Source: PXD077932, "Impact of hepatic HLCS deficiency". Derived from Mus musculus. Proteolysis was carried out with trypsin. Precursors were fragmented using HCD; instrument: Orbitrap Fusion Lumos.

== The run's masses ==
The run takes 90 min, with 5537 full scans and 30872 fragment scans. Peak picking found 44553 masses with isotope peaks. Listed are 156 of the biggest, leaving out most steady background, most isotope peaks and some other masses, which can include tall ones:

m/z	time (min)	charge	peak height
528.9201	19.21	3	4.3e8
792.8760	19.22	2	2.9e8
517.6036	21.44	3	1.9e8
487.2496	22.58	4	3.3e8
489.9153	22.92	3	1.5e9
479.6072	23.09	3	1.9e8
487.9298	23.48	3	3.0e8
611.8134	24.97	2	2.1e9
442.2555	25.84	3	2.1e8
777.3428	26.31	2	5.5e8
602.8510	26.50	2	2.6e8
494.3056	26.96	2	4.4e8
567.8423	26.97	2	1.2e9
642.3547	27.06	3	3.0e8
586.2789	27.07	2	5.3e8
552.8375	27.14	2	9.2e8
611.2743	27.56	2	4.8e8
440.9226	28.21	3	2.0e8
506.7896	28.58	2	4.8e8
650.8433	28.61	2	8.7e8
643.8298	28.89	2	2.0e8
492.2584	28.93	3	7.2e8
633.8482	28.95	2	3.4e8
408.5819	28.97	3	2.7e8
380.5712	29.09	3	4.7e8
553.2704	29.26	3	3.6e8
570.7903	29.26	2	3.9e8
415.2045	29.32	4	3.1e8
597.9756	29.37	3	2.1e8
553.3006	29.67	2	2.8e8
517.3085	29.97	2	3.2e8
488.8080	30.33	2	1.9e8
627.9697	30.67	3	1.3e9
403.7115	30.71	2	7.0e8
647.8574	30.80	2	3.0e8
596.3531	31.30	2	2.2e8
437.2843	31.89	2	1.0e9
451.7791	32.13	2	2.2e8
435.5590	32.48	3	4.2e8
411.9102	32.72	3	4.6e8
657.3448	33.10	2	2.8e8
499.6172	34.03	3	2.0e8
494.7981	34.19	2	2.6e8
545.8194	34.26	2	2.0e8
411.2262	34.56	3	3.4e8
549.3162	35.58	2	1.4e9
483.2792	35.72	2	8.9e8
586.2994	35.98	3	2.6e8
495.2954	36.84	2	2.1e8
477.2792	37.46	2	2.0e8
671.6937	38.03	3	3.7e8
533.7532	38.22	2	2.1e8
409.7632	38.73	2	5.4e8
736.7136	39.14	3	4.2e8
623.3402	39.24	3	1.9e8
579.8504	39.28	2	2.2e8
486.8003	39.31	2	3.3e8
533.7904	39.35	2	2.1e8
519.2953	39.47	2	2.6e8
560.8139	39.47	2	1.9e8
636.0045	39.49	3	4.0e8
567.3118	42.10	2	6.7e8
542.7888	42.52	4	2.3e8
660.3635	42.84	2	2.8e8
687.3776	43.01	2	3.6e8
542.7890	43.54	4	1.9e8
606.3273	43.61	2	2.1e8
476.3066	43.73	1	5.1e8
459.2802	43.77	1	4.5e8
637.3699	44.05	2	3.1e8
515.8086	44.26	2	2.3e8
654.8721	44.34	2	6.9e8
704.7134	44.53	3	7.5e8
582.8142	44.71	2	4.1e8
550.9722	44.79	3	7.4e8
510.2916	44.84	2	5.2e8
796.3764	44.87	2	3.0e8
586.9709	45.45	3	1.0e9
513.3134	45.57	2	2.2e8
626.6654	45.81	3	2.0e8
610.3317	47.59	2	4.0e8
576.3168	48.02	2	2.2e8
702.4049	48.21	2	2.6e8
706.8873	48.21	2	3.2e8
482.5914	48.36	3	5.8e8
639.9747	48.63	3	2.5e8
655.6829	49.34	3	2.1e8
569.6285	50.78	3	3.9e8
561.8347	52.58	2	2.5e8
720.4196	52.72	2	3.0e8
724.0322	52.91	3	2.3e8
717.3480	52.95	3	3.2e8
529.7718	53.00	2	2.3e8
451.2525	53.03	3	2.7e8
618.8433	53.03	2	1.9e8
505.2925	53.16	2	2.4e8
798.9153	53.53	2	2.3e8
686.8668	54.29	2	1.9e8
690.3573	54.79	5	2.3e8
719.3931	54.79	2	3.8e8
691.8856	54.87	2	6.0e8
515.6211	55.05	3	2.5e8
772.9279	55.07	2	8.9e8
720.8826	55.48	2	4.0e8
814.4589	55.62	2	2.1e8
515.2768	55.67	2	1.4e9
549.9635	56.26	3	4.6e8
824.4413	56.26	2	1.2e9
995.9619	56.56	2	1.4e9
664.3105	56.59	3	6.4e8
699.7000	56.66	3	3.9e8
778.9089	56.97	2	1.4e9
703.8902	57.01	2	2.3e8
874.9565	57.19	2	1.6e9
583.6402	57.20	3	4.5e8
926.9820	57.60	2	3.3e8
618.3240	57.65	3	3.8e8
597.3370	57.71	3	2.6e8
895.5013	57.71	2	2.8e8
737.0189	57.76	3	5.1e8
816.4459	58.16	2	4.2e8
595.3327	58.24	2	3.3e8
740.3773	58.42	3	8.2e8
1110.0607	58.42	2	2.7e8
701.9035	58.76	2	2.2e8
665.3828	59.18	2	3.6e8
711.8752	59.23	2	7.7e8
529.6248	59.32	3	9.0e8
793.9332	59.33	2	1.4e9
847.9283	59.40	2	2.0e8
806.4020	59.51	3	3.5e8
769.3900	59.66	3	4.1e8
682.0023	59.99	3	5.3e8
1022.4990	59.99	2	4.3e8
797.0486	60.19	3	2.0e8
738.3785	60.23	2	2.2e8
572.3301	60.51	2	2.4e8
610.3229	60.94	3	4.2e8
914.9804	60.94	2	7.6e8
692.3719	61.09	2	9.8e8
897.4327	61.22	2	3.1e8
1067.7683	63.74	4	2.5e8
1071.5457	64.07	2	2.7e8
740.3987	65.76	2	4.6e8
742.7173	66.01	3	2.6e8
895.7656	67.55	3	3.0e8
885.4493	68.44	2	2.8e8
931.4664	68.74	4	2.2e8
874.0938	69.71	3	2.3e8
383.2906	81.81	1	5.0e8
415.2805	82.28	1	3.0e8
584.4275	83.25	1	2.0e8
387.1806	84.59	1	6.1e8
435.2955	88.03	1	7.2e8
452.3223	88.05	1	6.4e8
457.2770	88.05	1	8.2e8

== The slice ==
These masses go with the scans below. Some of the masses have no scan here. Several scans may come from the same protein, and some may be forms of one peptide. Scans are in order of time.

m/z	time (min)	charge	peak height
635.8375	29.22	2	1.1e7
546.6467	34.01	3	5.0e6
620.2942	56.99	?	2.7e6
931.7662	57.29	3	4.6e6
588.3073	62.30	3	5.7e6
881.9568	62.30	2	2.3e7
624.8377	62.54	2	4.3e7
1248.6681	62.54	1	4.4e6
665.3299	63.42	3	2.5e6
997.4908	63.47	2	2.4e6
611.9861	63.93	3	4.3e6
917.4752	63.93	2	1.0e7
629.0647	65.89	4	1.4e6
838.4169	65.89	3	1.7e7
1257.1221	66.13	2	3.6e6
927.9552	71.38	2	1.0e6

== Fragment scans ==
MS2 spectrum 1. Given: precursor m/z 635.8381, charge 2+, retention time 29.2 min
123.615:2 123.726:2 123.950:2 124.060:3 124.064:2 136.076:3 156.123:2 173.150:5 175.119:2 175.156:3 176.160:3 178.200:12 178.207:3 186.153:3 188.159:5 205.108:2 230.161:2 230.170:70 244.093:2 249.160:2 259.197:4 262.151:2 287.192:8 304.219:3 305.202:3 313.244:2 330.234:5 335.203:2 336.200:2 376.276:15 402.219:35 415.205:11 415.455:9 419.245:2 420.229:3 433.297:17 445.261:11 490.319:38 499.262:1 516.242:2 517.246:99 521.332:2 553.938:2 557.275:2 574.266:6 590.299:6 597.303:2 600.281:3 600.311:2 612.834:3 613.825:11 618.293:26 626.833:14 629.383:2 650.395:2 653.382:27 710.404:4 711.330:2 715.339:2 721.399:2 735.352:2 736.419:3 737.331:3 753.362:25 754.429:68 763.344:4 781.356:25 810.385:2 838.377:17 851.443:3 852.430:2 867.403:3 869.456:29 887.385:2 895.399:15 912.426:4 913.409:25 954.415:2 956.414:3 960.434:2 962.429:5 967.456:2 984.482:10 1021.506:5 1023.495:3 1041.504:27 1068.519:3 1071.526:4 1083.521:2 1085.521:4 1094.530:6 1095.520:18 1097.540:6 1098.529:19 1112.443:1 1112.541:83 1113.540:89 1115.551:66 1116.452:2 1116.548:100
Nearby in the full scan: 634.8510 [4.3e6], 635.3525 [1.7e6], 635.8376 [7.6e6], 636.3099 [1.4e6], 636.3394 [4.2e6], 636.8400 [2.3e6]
Best hit: [TMT6plex]-GDN[Deamidated]TYGGK[TMT6plex]
Assignment confidence: secure
Source protein: Sterol carrier protein 2 (Scp2, P32020)
Interpreted peaks:
mz,ion
517.246,b3
230.170,whole tag
754.429,y5
490.319,y3
402.219,b2
869.456,y6
653.382,y4
618.293,b4
753.362,a5
781.356,b5
838.377,b6
433.297,y2
376.276,y1
895.399,b7
626.833,precursor-H2O^2+
984.482,y7
287.192,b1
590.299,a4
763.344,b5-H2O
259.197,a1
851.443,y6-H2O
736.419,y5-H2O
867.403,a7
136.076,imm Y
600.281,b4-H2O
967.456,y7-NH3
852.430,y6-NH3
810.385,a6

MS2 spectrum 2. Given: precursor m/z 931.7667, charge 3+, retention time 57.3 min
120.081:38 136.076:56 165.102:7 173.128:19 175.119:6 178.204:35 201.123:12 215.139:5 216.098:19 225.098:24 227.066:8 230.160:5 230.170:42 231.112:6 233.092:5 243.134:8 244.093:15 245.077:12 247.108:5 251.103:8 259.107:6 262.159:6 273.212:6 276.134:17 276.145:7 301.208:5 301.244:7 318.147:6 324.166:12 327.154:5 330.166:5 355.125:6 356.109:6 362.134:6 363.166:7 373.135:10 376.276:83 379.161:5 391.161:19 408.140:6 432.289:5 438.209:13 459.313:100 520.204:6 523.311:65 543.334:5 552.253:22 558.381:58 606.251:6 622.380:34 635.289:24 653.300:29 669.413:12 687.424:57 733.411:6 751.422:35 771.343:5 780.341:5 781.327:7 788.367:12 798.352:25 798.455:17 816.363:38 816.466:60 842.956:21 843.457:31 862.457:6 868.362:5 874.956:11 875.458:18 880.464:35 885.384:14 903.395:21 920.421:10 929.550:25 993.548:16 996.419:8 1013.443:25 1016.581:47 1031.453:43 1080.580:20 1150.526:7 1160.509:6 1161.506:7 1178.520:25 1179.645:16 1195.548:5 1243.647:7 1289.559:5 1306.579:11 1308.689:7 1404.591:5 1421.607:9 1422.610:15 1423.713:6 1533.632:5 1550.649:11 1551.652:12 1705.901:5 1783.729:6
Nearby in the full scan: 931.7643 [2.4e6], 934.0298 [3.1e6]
Best hit: HSVNNTYSQFQDEYSLEEVM[Oxidation]K[TMT6plex]
Assignment confidence: secure
Source protein: Sterol carrier protein 2 (Scp2, P32020)
Interpreted peaks:
mz,ion
459.313,y2-CH4SO
376.276,y1
523.311,y2
816.466,y5-CH4SO
558.381,y3-CH4SO
687.424,y4-CH4SO
136.076,imm Y
1016.581,y7-CH4SO
1031.453,b9
230.170,whole tag
120.081,imm F
816.363,b7
880.464,y5
751.422,y4
622.380,y3
653.300,b6
929.550,y6-CH4SO
1013.443,b9-H2O
798.352,b7-H2O
1178.520,b10
635.289,b6-H2O
225.098,b2
552.253,b5
903.395,b8
1080.580,y7
216.098,NT internal
391.161,FQD internal
173.128,SL-CO internal
276.134,QF internal
1179.645,y8-CH4SO
993.548,y6
244.093,QD internal
1422.610,b12 iso1
885.384,b8-H2O
438.209,b4
788.367,a7
1551.652,b13 iso1
201.123,SL internal
245.077,DE internal
324.166,b3
1306.579,b11
1550.649,b13
373.135,QDE internal
1421.607,b12
243.134,LE internal
227.066,DE-H2O internal
251.103,YS internal
1308.689,y9-CH4SO
1150.526,a10
1243.647,y8
363.166,SQF internal
1161.506,b10-H2O iso1
1423.713,y10-CH4SO
520.204,FQDE internal
1783.729,b15-NH3
862.457,y5-H2O
733.411,y4-H2O
1160.509,b10-H2O
355.125,QDE-H2O internal
408.140,DEY internal
318.147,b6-H2O^2+
262.159,y2^2+
1289.559,b11-NH3
230.160,y2-CH4SO^2+
1404.591,b12-NH3
327.154,b6^2+
215.139,LE-CO internal
379.161,NTY internal
233.092,YS-H2O internal
1533.632,b13-NH3
330.166,SLE internal

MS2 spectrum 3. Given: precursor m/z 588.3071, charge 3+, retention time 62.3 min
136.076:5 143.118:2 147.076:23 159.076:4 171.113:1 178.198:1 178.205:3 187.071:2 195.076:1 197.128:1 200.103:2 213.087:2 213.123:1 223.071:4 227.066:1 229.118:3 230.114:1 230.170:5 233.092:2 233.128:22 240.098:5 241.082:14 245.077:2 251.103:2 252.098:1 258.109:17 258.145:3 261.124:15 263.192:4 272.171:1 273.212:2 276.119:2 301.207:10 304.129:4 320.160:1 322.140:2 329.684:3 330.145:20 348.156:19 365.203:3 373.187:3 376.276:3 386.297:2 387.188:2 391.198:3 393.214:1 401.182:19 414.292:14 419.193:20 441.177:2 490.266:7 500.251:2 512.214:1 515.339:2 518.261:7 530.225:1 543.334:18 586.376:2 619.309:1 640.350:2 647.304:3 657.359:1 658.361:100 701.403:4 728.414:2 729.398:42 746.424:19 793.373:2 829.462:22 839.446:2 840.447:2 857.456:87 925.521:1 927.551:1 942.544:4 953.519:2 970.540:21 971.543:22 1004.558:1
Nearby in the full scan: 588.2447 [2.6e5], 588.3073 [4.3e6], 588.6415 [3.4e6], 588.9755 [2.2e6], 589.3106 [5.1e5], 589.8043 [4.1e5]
Best hit: [TMT6plex]-ALEDAQIPYSAVEQ
Assignment confidence: secure
Source protein: Sterol carrier protein 2 (Scp2, P32020)
Interpreted peaks:
mz,ion
658.361,b4
857.456,b6
729.398,b5
147.076,y1
233.128,PY-CO internal
971.543,b7 iso1
829.462,a6
970.540,b7
330.145,PYS-H2O internal
419.193,PYSA internal
348.156,PYS internal
543.334,b3
258.109,y2-H2O
261.124,PY internal
414.292,b2
301.207,b1
518.261,PYSAV internal
230.170,whole tag
136.076,imm Y
304.129,YSA-H2O internal
942.544,a7
701.403,a5
159.076,SA internal
229.118,VE internal
647.304,PYSAVE internal
258.145,SAV internal
273.212,a1
276.119,y2
200.103,AQ internal
515.339,a3
953.519,b7-NH3
640.350,b4-H2O
233.092,YS-H2O internal
793.373,y7
387.188,SAVE internal
143.118,AV-CO internal
251.103,YS internal
386.297,a2
322.140,YSA internal
840.447,b6-H2O iso1
839.446,b6-H2O
187.071,DA internal
245.077,ED internal
227.066,ED-H2O internal
171.113,AV internal

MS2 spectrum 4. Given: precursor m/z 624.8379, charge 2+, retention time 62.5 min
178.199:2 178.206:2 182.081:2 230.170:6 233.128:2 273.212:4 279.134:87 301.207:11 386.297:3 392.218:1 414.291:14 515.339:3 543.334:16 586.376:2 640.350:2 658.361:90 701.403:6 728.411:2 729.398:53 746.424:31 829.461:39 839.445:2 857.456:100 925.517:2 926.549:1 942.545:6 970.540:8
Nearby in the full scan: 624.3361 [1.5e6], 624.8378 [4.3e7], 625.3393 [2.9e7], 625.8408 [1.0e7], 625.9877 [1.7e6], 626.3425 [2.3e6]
Relative to scan 3, this peptide measures about 514.24 Da lighter. Recurring here: that scan's b1, b2, b3, b4, b5, b6 and b7. Moved by the same mass: that scan's y7 to 279.134 (y2 here).
Best hit: [TMT6plex]-ALEDAQIPY
Assignment confidence: secure
Source protein: Sterol carrier protein 2 (Scp2, P32020)
Interpreted peaks:
mz,ion
857.456,b6
658.361,b4
279.134,y2
729.398,b5
829.461,a6
543.334,b3
414.291,b2
301.207,b1
970.540,b7
701.403,a5
942.545,a7
230.170,whole tag
273.212,a1
386.297,a2
515.339,a3
839.445,b6-H2O
182.081,y1
640.350,b4-H2O
392.218,y3

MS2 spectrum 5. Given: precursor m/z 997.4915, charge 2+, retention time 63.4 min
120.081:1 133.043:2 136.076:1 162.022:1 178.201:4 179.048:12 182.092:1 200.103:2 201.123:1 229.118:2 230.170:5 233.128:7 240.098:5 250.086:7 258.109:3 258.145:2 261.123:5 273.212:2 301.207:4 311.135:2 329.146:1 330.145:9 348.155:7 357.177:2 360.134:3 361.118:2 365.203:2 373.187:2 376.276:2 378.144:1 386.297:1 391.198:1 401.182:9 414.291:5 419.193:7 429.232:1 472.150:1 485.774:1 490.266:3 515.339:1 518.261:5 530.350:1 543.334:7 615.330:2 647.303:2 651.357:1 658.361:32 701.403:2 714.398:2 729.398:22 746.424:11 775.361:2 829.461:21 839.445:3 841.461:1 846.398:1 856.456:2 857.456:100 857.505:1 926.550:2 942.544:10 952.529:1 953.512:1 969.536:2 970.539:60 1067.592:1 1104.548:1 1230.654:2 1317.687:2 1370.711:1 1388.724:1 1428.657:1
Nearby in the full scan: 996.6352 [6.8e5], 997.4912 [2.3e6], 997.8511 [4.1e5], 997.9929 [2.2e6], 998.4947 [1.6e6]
Relative to scan 3, this peptide measures about 231.07 Da heavier. Shared peaks include that scan's b1, b2, b3, b4, b5, b6 and b7. Shifted by that mass: that scan's y1 to 378.144 (y3 here).
Best hit: [TMT6plex]-ALEDAQIPYSAVEQAC[Carbamidomethyl]
Assignment confidence: secure
Source protein: Sterol carrier protein 2 (Scp2, P32020)
Interpreted peaks:
mz,ion
857.456,b6
970.539,b7
658.361,b4
729.398,b5
829.461,a6
179.048,y1
942.544,a7
330.145,PYS-H2O internal
233.128,PY-CO internal
419.193,PYSA internal
348.155,PYS internal
250.086,y2
543.334,b3
261.123,PY internal
414.291,b2
240.098,EQ-H2O internal
518.261,PYSAV internal
230.170,whole tag
301.207,b1
360.134,y3-H2O
258.109,EQ internal
839.445,b6-H2O
311.135,EQA-H2O internal
229.118,VE internal
1230.654,b9
647.303,PYSAVE internal
701.403,a5
200.103,AQ internal
133.043,imm C(cam)
1317.687,b10
361.118,y3-NH3
357.177,VEQ internal
273.212,a1
258.145,SAV internal
1067.592,b8
953.512,b7-NH3
136.076,imm Y
386.297,a2
1370.711,b11-H2O
1388.724,b11
952.529,b7-H2O
515.339,a3
378.144,y3
329.146,EQA internal
201.123,VE-CO internal

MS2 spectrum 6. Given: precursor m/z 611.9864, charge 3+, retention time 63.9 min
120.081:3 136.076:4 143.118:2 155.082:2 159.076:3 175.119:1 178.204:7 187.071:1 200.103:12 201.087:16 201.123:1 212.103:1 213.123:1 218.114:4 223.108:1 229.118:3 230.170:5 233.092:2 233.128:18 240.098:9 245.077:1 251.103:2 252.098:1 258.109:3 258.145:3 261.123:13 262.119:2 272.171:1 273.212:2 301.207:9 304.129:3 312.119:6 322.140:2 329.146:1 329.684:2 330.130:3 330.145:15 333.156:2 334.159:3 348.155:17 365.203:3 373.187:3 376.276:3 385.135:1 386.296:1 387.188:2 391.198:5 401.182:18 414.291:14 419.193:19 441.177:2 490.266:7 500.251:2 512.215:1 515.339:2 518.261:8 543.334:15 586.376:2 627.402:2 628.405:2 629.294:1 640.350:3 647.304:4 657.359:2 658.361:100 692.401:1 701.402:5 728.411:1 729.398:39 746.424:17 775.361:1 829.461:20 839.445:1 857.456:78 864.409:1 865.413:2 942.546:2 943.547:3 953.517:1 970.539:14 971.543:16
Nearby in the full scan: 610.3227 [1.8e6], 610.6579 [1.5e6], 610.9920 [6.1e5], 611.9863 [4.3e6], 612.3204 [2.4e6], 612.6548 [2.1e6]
Compared with scan 3, the neutral mass is about 71.04 Da heavier. Shared peaks include that scan's b1, b2, b3, b4, b5, b6 and b7. Shifted by that mass: that scan's y1 to 218.114 (y2 here), y7 to 864.409 (y8 here).
Best hit: [TMT6plex]-ALEDAQIPYSAVEQA
Assignment confidence: secure
Source protein: Sterol carrier protein 2 (Scp2, P32020)
Interpreted peaks:
mz,ion
658.361,b4
857.456,b6
729.398,b5
829.461,a6
419.193,PYSA internal
233.128,PY-CO internal
348.155,PYS internal
971.543,b7 iso1
201.087,y2-NH3
330.145,PYS-H2O internal
543.334,b3
414.291,b2
970.539,b7
261.123,PY internal
200.103,y2-H2O
240.098,EQ-H2O internal
301.207,b1
518.261,PYSAV internal
230.170,whole tag
701.402,a5
136.076,imm Y
647.304,PYSAVE internal
218.114,y2
229.118,VE internal
330.130,y3-NH3
159.076,SA internal
640.350,b4-H2O
304.129,YSA-H2O internal
943.547,a7 iso1
258.109,EQ internal
258.145,SAV internal
942.546,a7
273.212,a1
515.339,a3
322.140,YSA internal
251.103,YS internal
387.188,SAVE internal
233.092,YS-H2O internal
245.077,ED internal
187.071,DA internal
201.123,VE-CO internal
839.445,b6-H2O
386.296,a2
864.409,y8
953.517,b7-NH3
223.108,YS-CO internal
329.146,y3-H2O

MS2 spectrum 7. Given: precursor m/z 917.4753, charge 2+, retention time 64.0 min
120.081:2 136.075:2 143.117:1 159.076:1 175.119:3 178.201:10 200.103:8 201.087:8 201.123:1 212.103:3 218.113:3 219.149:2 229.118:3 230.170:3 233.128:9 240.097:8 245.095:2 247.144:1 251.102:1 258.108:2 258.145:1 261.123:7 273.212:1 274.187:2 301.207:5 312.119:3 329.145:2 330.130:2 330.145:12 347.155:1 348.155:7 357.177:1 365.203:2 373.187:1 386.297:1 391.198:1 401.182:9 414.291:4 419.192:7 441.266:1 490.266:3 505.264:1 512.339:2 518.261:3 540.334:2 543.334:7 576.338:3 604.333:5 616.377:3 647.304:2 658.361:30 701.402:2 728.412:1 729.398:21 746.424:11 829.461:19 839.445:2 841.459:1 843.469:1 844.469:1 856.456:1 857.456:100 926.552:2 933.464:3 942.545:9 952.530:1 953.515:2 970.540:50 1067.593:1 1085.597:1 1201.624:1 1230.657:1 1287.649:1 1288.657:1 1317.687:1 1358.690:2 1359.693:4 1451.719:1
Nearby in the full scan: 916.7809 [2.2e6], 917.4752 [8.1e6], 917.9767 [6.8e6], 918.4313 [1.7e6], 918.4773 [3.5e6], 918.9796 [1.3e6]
Same neutral mass as scan 6, at another charge and at about the same time. The peaks in common include that scan's b1, b2, b3, b4, b5, b6, b7 and y2.
Best hit: [TMT6plex]-ALEDAQIPYSAVEQA
Assignment confidence: secure
Source protein: Sterol carrier protein 2 (Scp2, P32020)
Interpreted peaks:
mz,ion
857.456,b6
970.540,b7
658.361,b4
729.398,b5
829.461,a6
330.145,PYS-H2O internal
233.128,PY-CO internal
942.545,a7
201.087,y2-NH3
200.103,y2-H2O
240.097,EQ-H2O internal
348.155,PYS internal
261.123,PY internal
419.192,PYSA internal
543.334,b3
301.207,b1
414.291,b2
218.113,y2
230.170,whole tag
229.118,VE internal
518.261,PYSAV internal
258.108,EQ internal
136.075,imm Y
329.145,y3-H2O
839.445,b6-H2O
701.402,a5
330.130,y3-NH3
647.304,PYSAVE internal
953.515,b7-NH3
1230.657,b9
273.212,a1
201.123,VE-CO internal
258.145,SAV internal
952.530,b7-H2O
357.177,VEQ internal
1067.593,b8
347.155,y3
386.297,a2
159.076,SA internal
251.102,YS internal
1317.687,b10

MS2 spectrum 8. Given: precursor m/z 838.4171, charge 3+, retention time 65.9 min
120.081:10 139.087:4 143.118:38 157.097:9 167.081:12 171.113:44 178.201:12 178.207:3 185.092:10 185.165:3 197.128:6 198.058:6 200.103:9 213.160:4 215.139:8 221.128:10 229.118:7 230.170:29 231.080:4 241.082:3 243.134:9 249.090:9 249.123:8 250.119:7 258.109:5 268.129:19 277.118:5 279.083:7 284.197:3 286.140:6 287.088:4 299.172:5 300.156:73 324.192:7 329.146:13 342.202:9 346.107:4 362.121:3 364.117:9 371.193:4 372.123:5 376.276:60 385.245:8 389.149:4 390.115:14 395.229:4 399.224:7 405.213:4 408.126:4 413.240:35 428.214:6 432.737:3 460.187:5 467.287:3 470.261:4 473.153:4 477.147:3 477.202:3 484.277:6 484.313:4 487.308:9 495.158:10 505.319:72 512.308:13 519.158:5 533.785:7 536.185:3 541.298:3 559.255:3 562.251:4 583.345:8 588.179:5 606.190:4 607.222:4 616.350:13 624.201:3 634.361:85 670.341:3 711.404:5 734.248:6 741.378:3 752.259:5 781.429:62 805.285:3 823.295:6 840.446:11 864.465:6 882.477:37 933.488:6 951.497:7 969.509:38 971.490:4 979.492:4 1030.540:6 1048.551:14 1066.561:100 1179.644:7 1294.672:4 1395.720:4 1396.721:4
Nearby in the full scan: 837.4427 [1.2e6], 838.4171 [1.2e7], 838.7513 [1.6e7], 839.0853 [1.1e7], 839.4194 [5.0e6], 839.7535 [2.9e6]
Best hit: AVEIVAQEMM[Oxidation]TDLPSTFEEK[TMT6plex]
Assignment confidence: probable
Other candidates: AVEIVAQEM[Oxidation]MTDLPSTFEEK[TMT6plex] - outside chance
Source protein: Sterol carrier protein 2 (Scp2, P32020)
Interpreted peaks for the first candidate:
mz,ion
1066.561,y7
634.361,y3
300.156,b3
505.319,y2
781.429,y4
376.276,y1
171.113,b2
969.509,y6
143.118,a2
882.477,y5
413.240,b4
230.170,whole tag
268.129,PST-H2O internal
1048.551,y7-H2O
390.115,EMM[Oxidation]-H2O internal
616.350,y3-H2O
329.146,AQE internal
512.308,b5
167.081,PS-H2O internal
840.446,b8
120.081,imm F
495.158,MM[Oxidation]TD internal
185.092,PS internal
221.128,TF-CO internal
342.202,VEI internal
200.103,AQ internal
249.090,M[Oxidation]T internal
157.097,PS-CO internal
243.134,EI internal
364.117,M[Oxidation]TD internal
487.308,y2-H2O
215.139,EI-CO internal
583.345,b6
249.123,TF internal
385.245,a4
951.497,y6-H2O
1179.644,y8
399.224,LPST internal
229.118,VE internal
533.785,y7^2+
279.083,MM[Oxidation] internal
324.192,VEI-H2O internal
286.140,PST internal
864.465,y5-H2O
428.214,VAQE internal
258.109,QE internal
277.118,FE internal
299.172,VAQ internal
460.187,AQEM internal
711.404,b7
1294.672,y9
408.126,EMM[Oxidation] internal
231.080,M[Oxidation]T-H2O internal
346.107,M[Oxidation]TD-H2O internal
389.149,QEM internal
484.313,a5
1396.721,y10 iso1
395.229,b4-H2O
562.251,PSTFE internal
971.490,b9
213.160,IV internal
1395.720,y10
432.737,y5-H2O^2+
185.165,IV-CO internal
477.202,M[Oxidation]TDL internal
536.185,QEMM[Oxidation] internal
284.197,IVA internal

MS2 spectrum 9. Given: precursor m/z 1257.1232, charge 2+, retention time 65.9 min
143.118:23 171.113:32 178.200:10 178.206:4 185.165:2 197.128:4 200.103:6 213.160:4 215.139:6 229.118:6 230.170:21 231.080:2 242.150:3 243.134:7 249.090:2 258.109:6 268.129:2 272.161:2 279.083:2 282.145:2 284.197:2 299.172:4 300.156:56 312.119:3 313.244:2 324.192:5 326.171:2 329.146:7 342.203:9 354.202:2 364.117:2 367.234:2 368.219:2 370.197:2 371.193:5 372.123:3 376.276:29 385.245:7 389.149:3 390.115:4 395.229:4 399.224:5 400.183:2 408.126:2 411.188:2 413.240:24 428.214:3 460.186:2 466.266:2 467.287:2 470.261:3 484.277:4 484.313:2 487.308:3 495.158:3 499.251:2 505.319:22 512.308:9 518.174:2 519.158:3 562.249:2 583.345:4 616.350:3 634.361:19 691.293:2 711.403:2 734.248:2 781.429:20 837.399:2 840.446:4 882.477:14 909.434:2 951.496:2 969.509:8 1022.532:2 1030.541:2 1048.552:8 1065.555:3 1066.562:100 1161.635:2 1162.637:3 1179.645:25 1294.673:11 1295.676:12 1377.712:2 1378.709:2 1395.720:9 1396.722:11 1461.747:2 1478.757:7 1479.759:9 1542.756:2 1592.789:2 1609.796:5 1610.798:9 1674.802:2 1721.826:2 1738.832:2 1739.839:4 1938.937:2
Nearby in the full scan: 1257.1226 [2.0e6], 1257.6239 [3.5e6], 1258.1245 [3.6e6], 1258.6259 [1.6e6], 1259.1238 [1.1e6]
Same neutral mass as scan 8, in a different charge state and at about the same time. Recurring here: that scan's y3, y4, y5, y6, y7, y8, y9 and y10.
Best hit: AVEIVAQEMM[Oxidation]TDLPSTFEEK[TMT6plex]
Assignment confidence: probable
Other candidates: AVEIVAQEM[Oxidation]MTDLPSTFEEK[TMT6plex] - outside chance
Source protein: Sterol carrier protein 2 (Scp2, P32020)
Interpreted peaks for the first candidate:
mz,ion
1066.562,y7
300.156,b3
171.113,b2
376.276,y1
1179.645,y8
413.240,b4
143.118,a2
505.319,y2
230.170,whole tag
781.429,y4
634.361,y3
882.477,y5
1295.676,y9 iso1
1294.673,y9
1396.722,y10 iso1
1395.720,y10
512.308,b5
342.203,VEI internal
1479.759,y11-CH4SO iso1
1610.798,y12-CH4SO iso1
1048.552,y7-H2O
969.509,y6
243.134,EI internal
1478.757,y11-CH4SO
385.245,a4
329.146,AQE internal
215.139,EI-CO internal
258.109,QE internal
229.118,VE internal
200.103,AQ internal
324.192,VEI-H2O internal
399.224,LPST internal
1609.796,y12-CH4SO
840.446,b8
395.229,b4-H2O
583.345,b6
1739.839,y13-CH4SO iso1
390.115,EMM[Oxidation]-H2O internal
213.160,IV internal
299.172,VAQ internal
389.149,QEM internal
487.308,y2-H2O
428.214,VAQE internal
616.350,y3-H2O
495.158,MM[Oxidation]TD internal
1162.637,y8-H2O iso1
1378.709,y10-H2O iso1
284.197,IVA internal
1738.832,y13-CH4SO
185.165,IV-CO internal
460.186,AQEM internal
484.313,a5
1161.635,y8-H2O
562.249,PSTFE internal
279.083,MM[Oxidation] internal
282.145,b3-H2O
231.080,M[Oxidation]T-H2O internal
837.399,y12^2+
951.496,y6-H2O
711.403,b7
249.090,M[Oxidation]T internal
364.117,M[Oxidation]TD internal
1377.712,y10-H2O
408.126,EMM[Oxidation] internal
326.171,DLP internal
691.293,PSTFEE internal
272.161,a3
1542.756,y11

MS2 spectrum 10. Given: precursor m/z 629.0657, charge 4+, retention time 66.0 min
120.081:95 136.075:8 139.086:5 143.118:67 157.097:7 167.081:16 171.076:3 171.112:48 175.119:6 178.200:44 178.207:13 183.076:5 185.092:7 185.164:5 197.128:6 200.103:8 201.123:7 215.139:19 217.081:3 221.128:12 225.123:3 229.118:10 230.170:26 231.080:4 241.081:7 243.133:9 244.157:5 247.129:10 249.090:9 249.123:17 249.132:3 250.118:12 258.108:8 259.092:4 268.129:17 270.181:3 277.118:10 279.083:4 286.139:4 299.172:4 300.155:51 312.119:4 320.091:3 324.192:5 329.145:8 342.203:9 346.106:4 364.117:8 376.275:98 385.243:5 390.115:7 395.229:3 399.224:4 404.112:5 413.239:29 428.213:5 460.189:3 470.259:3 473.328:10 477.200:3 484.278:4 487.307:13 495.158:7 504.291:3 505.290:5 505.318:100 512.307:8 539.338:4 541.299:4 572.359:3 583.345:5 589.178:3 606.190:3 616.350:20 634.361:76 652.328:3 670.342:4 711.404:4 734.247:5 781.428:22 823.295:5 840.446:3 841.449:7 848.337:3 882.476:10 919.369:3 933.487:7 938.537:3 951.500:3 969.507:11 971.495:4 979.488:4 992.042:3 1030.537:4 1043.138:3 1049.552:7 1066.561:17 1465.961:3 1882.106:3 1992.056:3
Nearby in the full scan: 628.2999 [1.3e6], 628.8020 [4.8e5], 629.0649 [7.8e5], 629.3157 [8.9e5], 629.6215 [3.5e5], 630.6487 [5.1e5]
Same neutral mass as scan 9, at another charge and at about the same time. Recurring here: that scan's b8, y1, y2, y3, y4, y5, y6 and y7.
Best hit: AVEIVAQEMM[Oxidation]TDLPSTFEEK[TMT6plex]
Assignment confidence: favoured
Other candidates: AVEIVAQEM[Oxidation]MTDLPSTFEEK[TMT6plex] - outside chance
Source protein: Sterol carrier protein 2 (Scp2, P32020)
Interpreted peaks for the first candidate:
mz,ion
505.318,y2
376.275,y1
120.081,imm F
634.361,y3
143.118,a2
300.155,b3
171.112,b2
413.239,b4
230.170,whole tag
781.428,y4
616.350,y3-H2O
215.139,EI-CO internal
249.123,TF internal
1066.561,y7
268.129,PST-H2O internal
167.081,PS-H2O internal
487.307,y2-H2O
221.128,TF-CO internal
969.507,y6
277.118,FE internal
882.476,y5
229.118,VE internal
342.203,VEI internal
243.133,EI internal
249.090,M[Oxidation]T internal
329.145,AQE internal
512.307,b5
364.117,M[Oxidation]TD internal
200.103,AQ internal
258.108,QE internal
185.092,PS internal
241.081,EE-H2O internal
495.158,MM[Oxidation]TD internal
157.097,PS-CO internal
201.123,VE-CO internal
385.243,a4
583.345,b6
428.213,VAQE internal
244.157,y2-H2O^2+
324.192,VEI-H2O internal
286.139,PST internal
299.172,VAQ internal
279.083,MM[Oxidation] internal
399.224,LPST internal
346.106,M[Oxidation]TD-H2O internal
259.092,EE internal
711.404,b7
231.080,M[Oxidation]T-H2O internal
840.446,b8
951.500,y6-H2O
217.081,TD internal
225.123,EI-H2O internal
395.229,b4-H2O
460.189,AQEM internal
477.200,M[Oxidation]TDL internal

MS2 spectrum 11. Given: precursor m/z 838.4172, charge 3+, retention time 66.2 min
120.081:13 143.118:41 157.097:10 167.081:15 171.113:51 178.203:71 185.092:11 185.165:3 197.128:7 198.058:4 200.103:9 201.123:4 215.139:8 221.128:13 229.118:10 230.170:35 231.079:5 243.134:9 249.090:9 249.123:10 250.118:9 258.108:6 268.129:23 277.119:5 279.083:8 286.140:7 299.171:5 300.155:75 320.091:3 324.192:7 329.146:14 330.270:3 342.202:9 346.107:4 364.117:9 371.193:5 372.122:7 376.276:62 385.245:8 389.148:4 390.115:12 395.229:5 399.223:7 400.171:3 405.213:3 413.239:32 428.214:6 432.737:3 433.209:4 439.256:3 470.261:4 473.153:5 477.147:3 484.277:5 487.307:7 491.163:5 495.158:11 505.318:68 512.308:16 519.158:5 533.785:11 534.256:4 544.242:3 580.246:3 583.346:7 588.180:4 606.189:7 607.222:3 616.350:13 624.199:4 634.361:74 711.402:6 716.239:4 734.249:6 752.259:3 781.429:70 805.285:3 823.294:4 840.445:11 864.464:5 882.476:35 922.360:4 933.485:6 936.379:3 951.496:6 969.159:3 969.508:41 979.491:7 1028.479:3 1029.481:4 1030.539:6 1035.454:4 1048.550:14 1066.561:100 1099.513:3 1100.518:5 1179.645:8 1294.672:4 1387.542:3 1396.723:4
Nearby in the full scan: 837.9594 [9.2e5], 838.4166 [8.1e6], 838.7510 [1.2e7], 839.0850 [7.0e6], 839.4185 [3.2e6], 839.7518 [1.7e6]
Same precursor as scan 8 and at about the same time. A modification may sit on another residue here, which would move the fragments between the two sites. Recurring here: scan 8's y3, y4, y5, y6, y7, y7^2+, y8 and y9.
Best hit: AVEIVAQEM[Oxidation]MTDLPSTFEEK[TMT6plex]
Assignment confidence: uncertain
Other candidates: AVEIVAQEMM[Oxidation]TDLPSTFEEK[TMT6plex] - uncertain
Source protein: Sterol carrier protein 2 (Scp2, P32020)
Interpreted peaks for the first candidate:
mz,ion
1066.561,y7
300.155,b3
634.361,y3
781.429,y4
505.318,y2
376.276,y1
171.113,b2
969.508,y6
143.118,a2
230.170,whole tag
882.476,y5
413.239,b4
268.129,PST-H2O internal
512.308,b5
167.081,PS-H2O internal
1048.550,y7-H2O
329.146,AQE internal
120.081,imm F
221.128,TF-CO internal
616.350,y3-H2O
840.445,b8
185.092,PS internal
533.785,y7^2+
495.158,M[Oxidation]MTD internal
229.118,VE internal
157.097,PS-CO internal
249.123,TF internal
243.134,EI internal
200.103,AQ internal
342.202,VEI internal
1179.645,y8
385.245,a4
215.139,EI-CO internal
279.083,M[Oxidation]M internal
286.140,PST internal
399.223,LPST internal
324.192,VEI-H2O internal
583.346,b6
487.307,y2-H2O
428.214,VAQE internal
951.496,y6-H2O
711.402,b7
258.108,QE internal
299.171,VAQ internal
395.229,b4-H2O
277.119,FE internal
1100.518,b10-H2O
864.464,y5-H2O
1294.672,y9
201.123,VE-CO internal
433.209,PSTF internal
432.737,y5-H2O^2+

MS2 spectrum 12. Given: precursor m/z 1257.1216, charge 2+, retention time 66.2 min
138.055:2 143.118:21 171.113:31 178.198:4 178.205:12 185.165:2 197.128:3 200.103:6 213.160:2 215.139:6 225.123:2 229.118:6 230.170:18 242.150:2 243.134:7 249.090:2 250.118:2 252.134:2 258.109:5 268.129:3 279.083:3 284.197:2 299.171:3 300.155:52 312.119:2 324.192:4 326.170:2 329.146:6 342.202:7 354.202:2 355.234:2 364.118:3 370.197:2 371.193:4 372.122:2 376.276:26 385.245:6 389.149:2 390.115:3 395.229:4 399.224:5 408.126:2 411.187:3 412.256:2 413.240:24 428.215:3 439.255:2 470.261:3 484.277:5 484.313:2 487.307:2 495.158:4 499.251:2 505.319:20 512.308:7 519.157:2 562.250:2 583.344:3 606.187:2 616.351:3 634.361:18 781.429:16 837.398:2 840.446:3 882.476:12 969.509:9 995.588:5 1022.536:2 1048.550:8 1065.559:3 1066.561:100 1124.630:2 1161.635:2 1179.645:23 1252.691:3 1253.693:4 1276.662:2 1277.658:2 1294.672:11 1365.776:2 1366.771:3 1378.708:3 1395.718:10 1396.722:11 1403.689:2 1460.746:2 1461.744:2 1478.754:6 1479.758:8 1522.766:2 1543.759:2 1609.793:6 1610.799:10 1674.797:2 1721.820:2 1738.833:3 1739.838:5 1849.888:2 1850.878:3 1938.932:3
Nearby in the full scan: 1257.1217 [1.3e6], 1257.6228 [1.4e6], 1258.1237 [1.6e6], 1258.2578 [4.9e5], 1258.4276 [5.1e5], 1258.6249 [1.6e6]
The same neutral mass as scan 8, in a different charge state and at about the same time. A modification may sit on another residue here, which would move the fragments between the two sites. Shared peaks include scan 8's y3, y4, y5, y6, y7, y8, y9 and y10.
Best hit: AVEIVAQEM[Oxidation]MTDLPSTFEEK[TMT6plex]
Assignment confidence: uncertain
Other candidates: AVEIVAQEMM[Oxidation]TDLPSTFEEK[TMT6plex] - uncertain
Source protein: Sterol carrier protein 2 (Scp2, P32020)
Interpreted peaks for the first candidate:
mz,ion
1066.561,y7
300.155,b3
171.113,b2
376.276,y1
413.240,b4
1179.645,y8
143.118,a2
505.319,y2
634.361,y3
230.170,whole tag
781.429,y4
882.476,y5
1294.672,y9
1396.722,y10 iso1
1610.799,y12-CH4SO iso1
1395.718,y10
969.509,y6
1048.550,y7-H2O
512.308,b5
342.202,VEI internal
243.134,EI internal
385.245,a4
1609.793,y12-CH4SO
215.139,EI-CO internal
229.118,VE internal
329.146,AQE internal
200.103,AQ internal
399.224,LPST internal
1739.838,y13-CH4SO iso1
258.109,QE internal
324.192,VEI-H2O internal
495.158,M[Oxidation]MTD internal
395.229,b4-H2O
428.215,VAQE internal
299.171,VAQ internal
390.115,EM[Oxidation]M-H2O internal
583.344,b6
1738.833,y13-CH4SO
279.083,M[Oxidation]M internal
616.351,y3-H2O
840.446,b8
487.307,y2-H2O
284.197,IVA internal
213.160,IV internal
484.313,a5
1161.635,y8-H2O
185.165,IV-CO internal
1277.658,y9-H2O iso1
562.250,PSTFE internal
408.126,EM[Oxidation]M internal
837.398,y12^2+
326.170,DLP internal
225.123,EI-H2O internal
1276.662,y9-H2O
412.256,IVAQ internal

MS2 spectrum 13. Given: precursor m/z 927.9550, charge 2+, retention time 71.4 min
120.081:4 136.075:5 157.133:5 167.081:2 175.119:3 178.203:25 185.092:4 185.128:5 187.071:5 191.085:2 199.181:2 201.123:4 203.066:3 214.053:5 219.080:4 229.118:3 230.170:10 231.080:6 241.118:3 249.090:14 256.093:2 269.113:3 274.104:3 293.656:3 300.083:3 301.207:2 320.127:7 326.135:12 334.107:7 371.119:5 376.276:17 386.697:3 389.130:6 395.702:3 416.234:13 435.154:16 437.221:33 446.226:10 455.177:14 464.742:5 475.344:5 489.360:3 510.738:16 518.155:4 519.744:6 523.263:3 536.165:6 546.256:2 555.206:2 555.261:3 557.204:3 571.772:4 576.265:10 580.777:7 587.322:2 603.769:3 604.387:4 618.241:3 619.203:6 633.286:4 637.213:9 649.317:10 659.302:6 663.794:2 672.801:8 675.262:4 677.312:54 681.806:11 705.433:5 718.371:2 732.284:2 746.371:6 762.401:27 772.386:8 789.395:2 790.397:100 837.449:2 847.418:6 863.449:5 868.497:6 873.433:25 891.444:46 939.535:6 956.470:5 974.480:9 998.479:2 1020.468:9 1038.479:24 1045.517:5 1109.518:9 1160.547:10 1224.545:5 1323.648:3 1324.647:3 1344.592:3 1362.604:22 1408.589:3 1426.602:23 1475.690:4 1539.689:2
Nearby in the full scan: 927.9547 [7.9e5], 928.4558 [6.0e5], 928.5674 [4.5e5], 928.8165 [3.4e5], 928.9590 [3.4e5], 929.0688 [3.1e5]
Best hit: [TMT6plex]-ADC[Carbamidomethyl]TITM[Oxidation]ADSDLLAL
Assignment confidence: secure
Source protein: Sterol carrier protein 2 (Scp2, P32020)
Interpreted peaks:
mz,ion
790.397,b5
677.312,b4
891.444,b6
762.401,a5
873.433,b6-H2O
1038.479,b7
1426.602,b11
1362.604,b11-CH4SO
435.154,TM[Oxidation]AD internal
416.234,b2
230.170,whole tag
576.265,b3
1160.547,b9-CH4SO
649.317,a4
1020.468,b7-H2O
974.480,b7-CH4SO
1109.518,b8
772.386,b5-H2O
334.107,M[Oxidation]AD internal
320.127,TM[Oxidation]A internal
659.302,b4-H2O
389.130,ADSD internal
1224.545,b9
863.449,a6
1045.517,b8-CH4SO
185.128,y2-H2O
1475.690,b12-CH4SO
1408.589,b11-H2O
274.104,ADS internal
301.207,b1
256.093,ADS-H2O internal
1539.689,b12

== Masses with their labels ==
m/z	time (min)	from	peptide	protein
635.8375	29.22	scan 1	[TMT6plex]-GDN[Deamidated]TYGGK[TMT6plex]	Scp2
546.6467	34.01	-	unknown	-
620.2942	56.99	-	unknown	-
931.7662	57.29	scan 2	HSVNNTYSQFQDEYSLEEVM[Oxidation]K[TMT6plex]	Scp2
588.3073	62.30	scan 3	[TMT6plex]-ALEDAQIPYSAVEQ	Scp2
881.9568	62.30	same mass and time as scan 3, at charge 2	[TMT6plex]-ALEDAQIPYSAVEQ	Scp2
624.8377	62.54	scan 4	[TMT6plex]-ALEDAQIPY	Scp2
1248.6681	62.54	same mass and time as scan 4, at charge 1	[TMT6plex]-ALEDAQIPY	Scp2
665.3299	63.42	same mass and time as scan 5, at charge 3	[TMT6plex]-ALEDAQIPYSAVEQAC[Carbamidomethyl]	Scp2
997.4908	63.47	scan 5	[TMT6plex]-ALEDAQIPYSAVEQAC[Carbamidomethyl]	Scp2
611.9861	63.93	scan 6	[TMT6plex]-ALEDAQIPYSAVEQA	Scp2
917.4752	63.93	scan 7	[TMT6plex]-ALEDAQIPYSAVEQA	Scp2
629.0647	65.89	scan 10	AVEIVAQEMM[Oxidation]TDLPSTFEEK[TMT6plex] (site uncertain)	Scp2
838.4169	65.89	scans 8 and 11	AVEIVAQEMM[Oxidation]TDLPSTFEEK[TMT6plex] (site uncertain)	Scp2
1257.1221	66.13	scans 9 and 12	AVEIVAQEMM[Oxidation]TDLPSTFEEK[TMT6plex] (site uncertain)	Scp2
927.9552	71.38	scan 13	[TMT6plex]-ADC[Carbamidomethyl]TITM[Oxidation]ADSDLLAL	Scp2

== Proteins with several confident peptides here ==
- Scans 1, 2, 3, 4, 5, 6, 7, 8, 9, 10, 11, 12 and 13: 8 peptides of Sterol carrier protein 2 (Scp2, P32020). These scans cover residues 46-61, 191-211, 251-270, 334-341 and 493-507 of its 547 residues.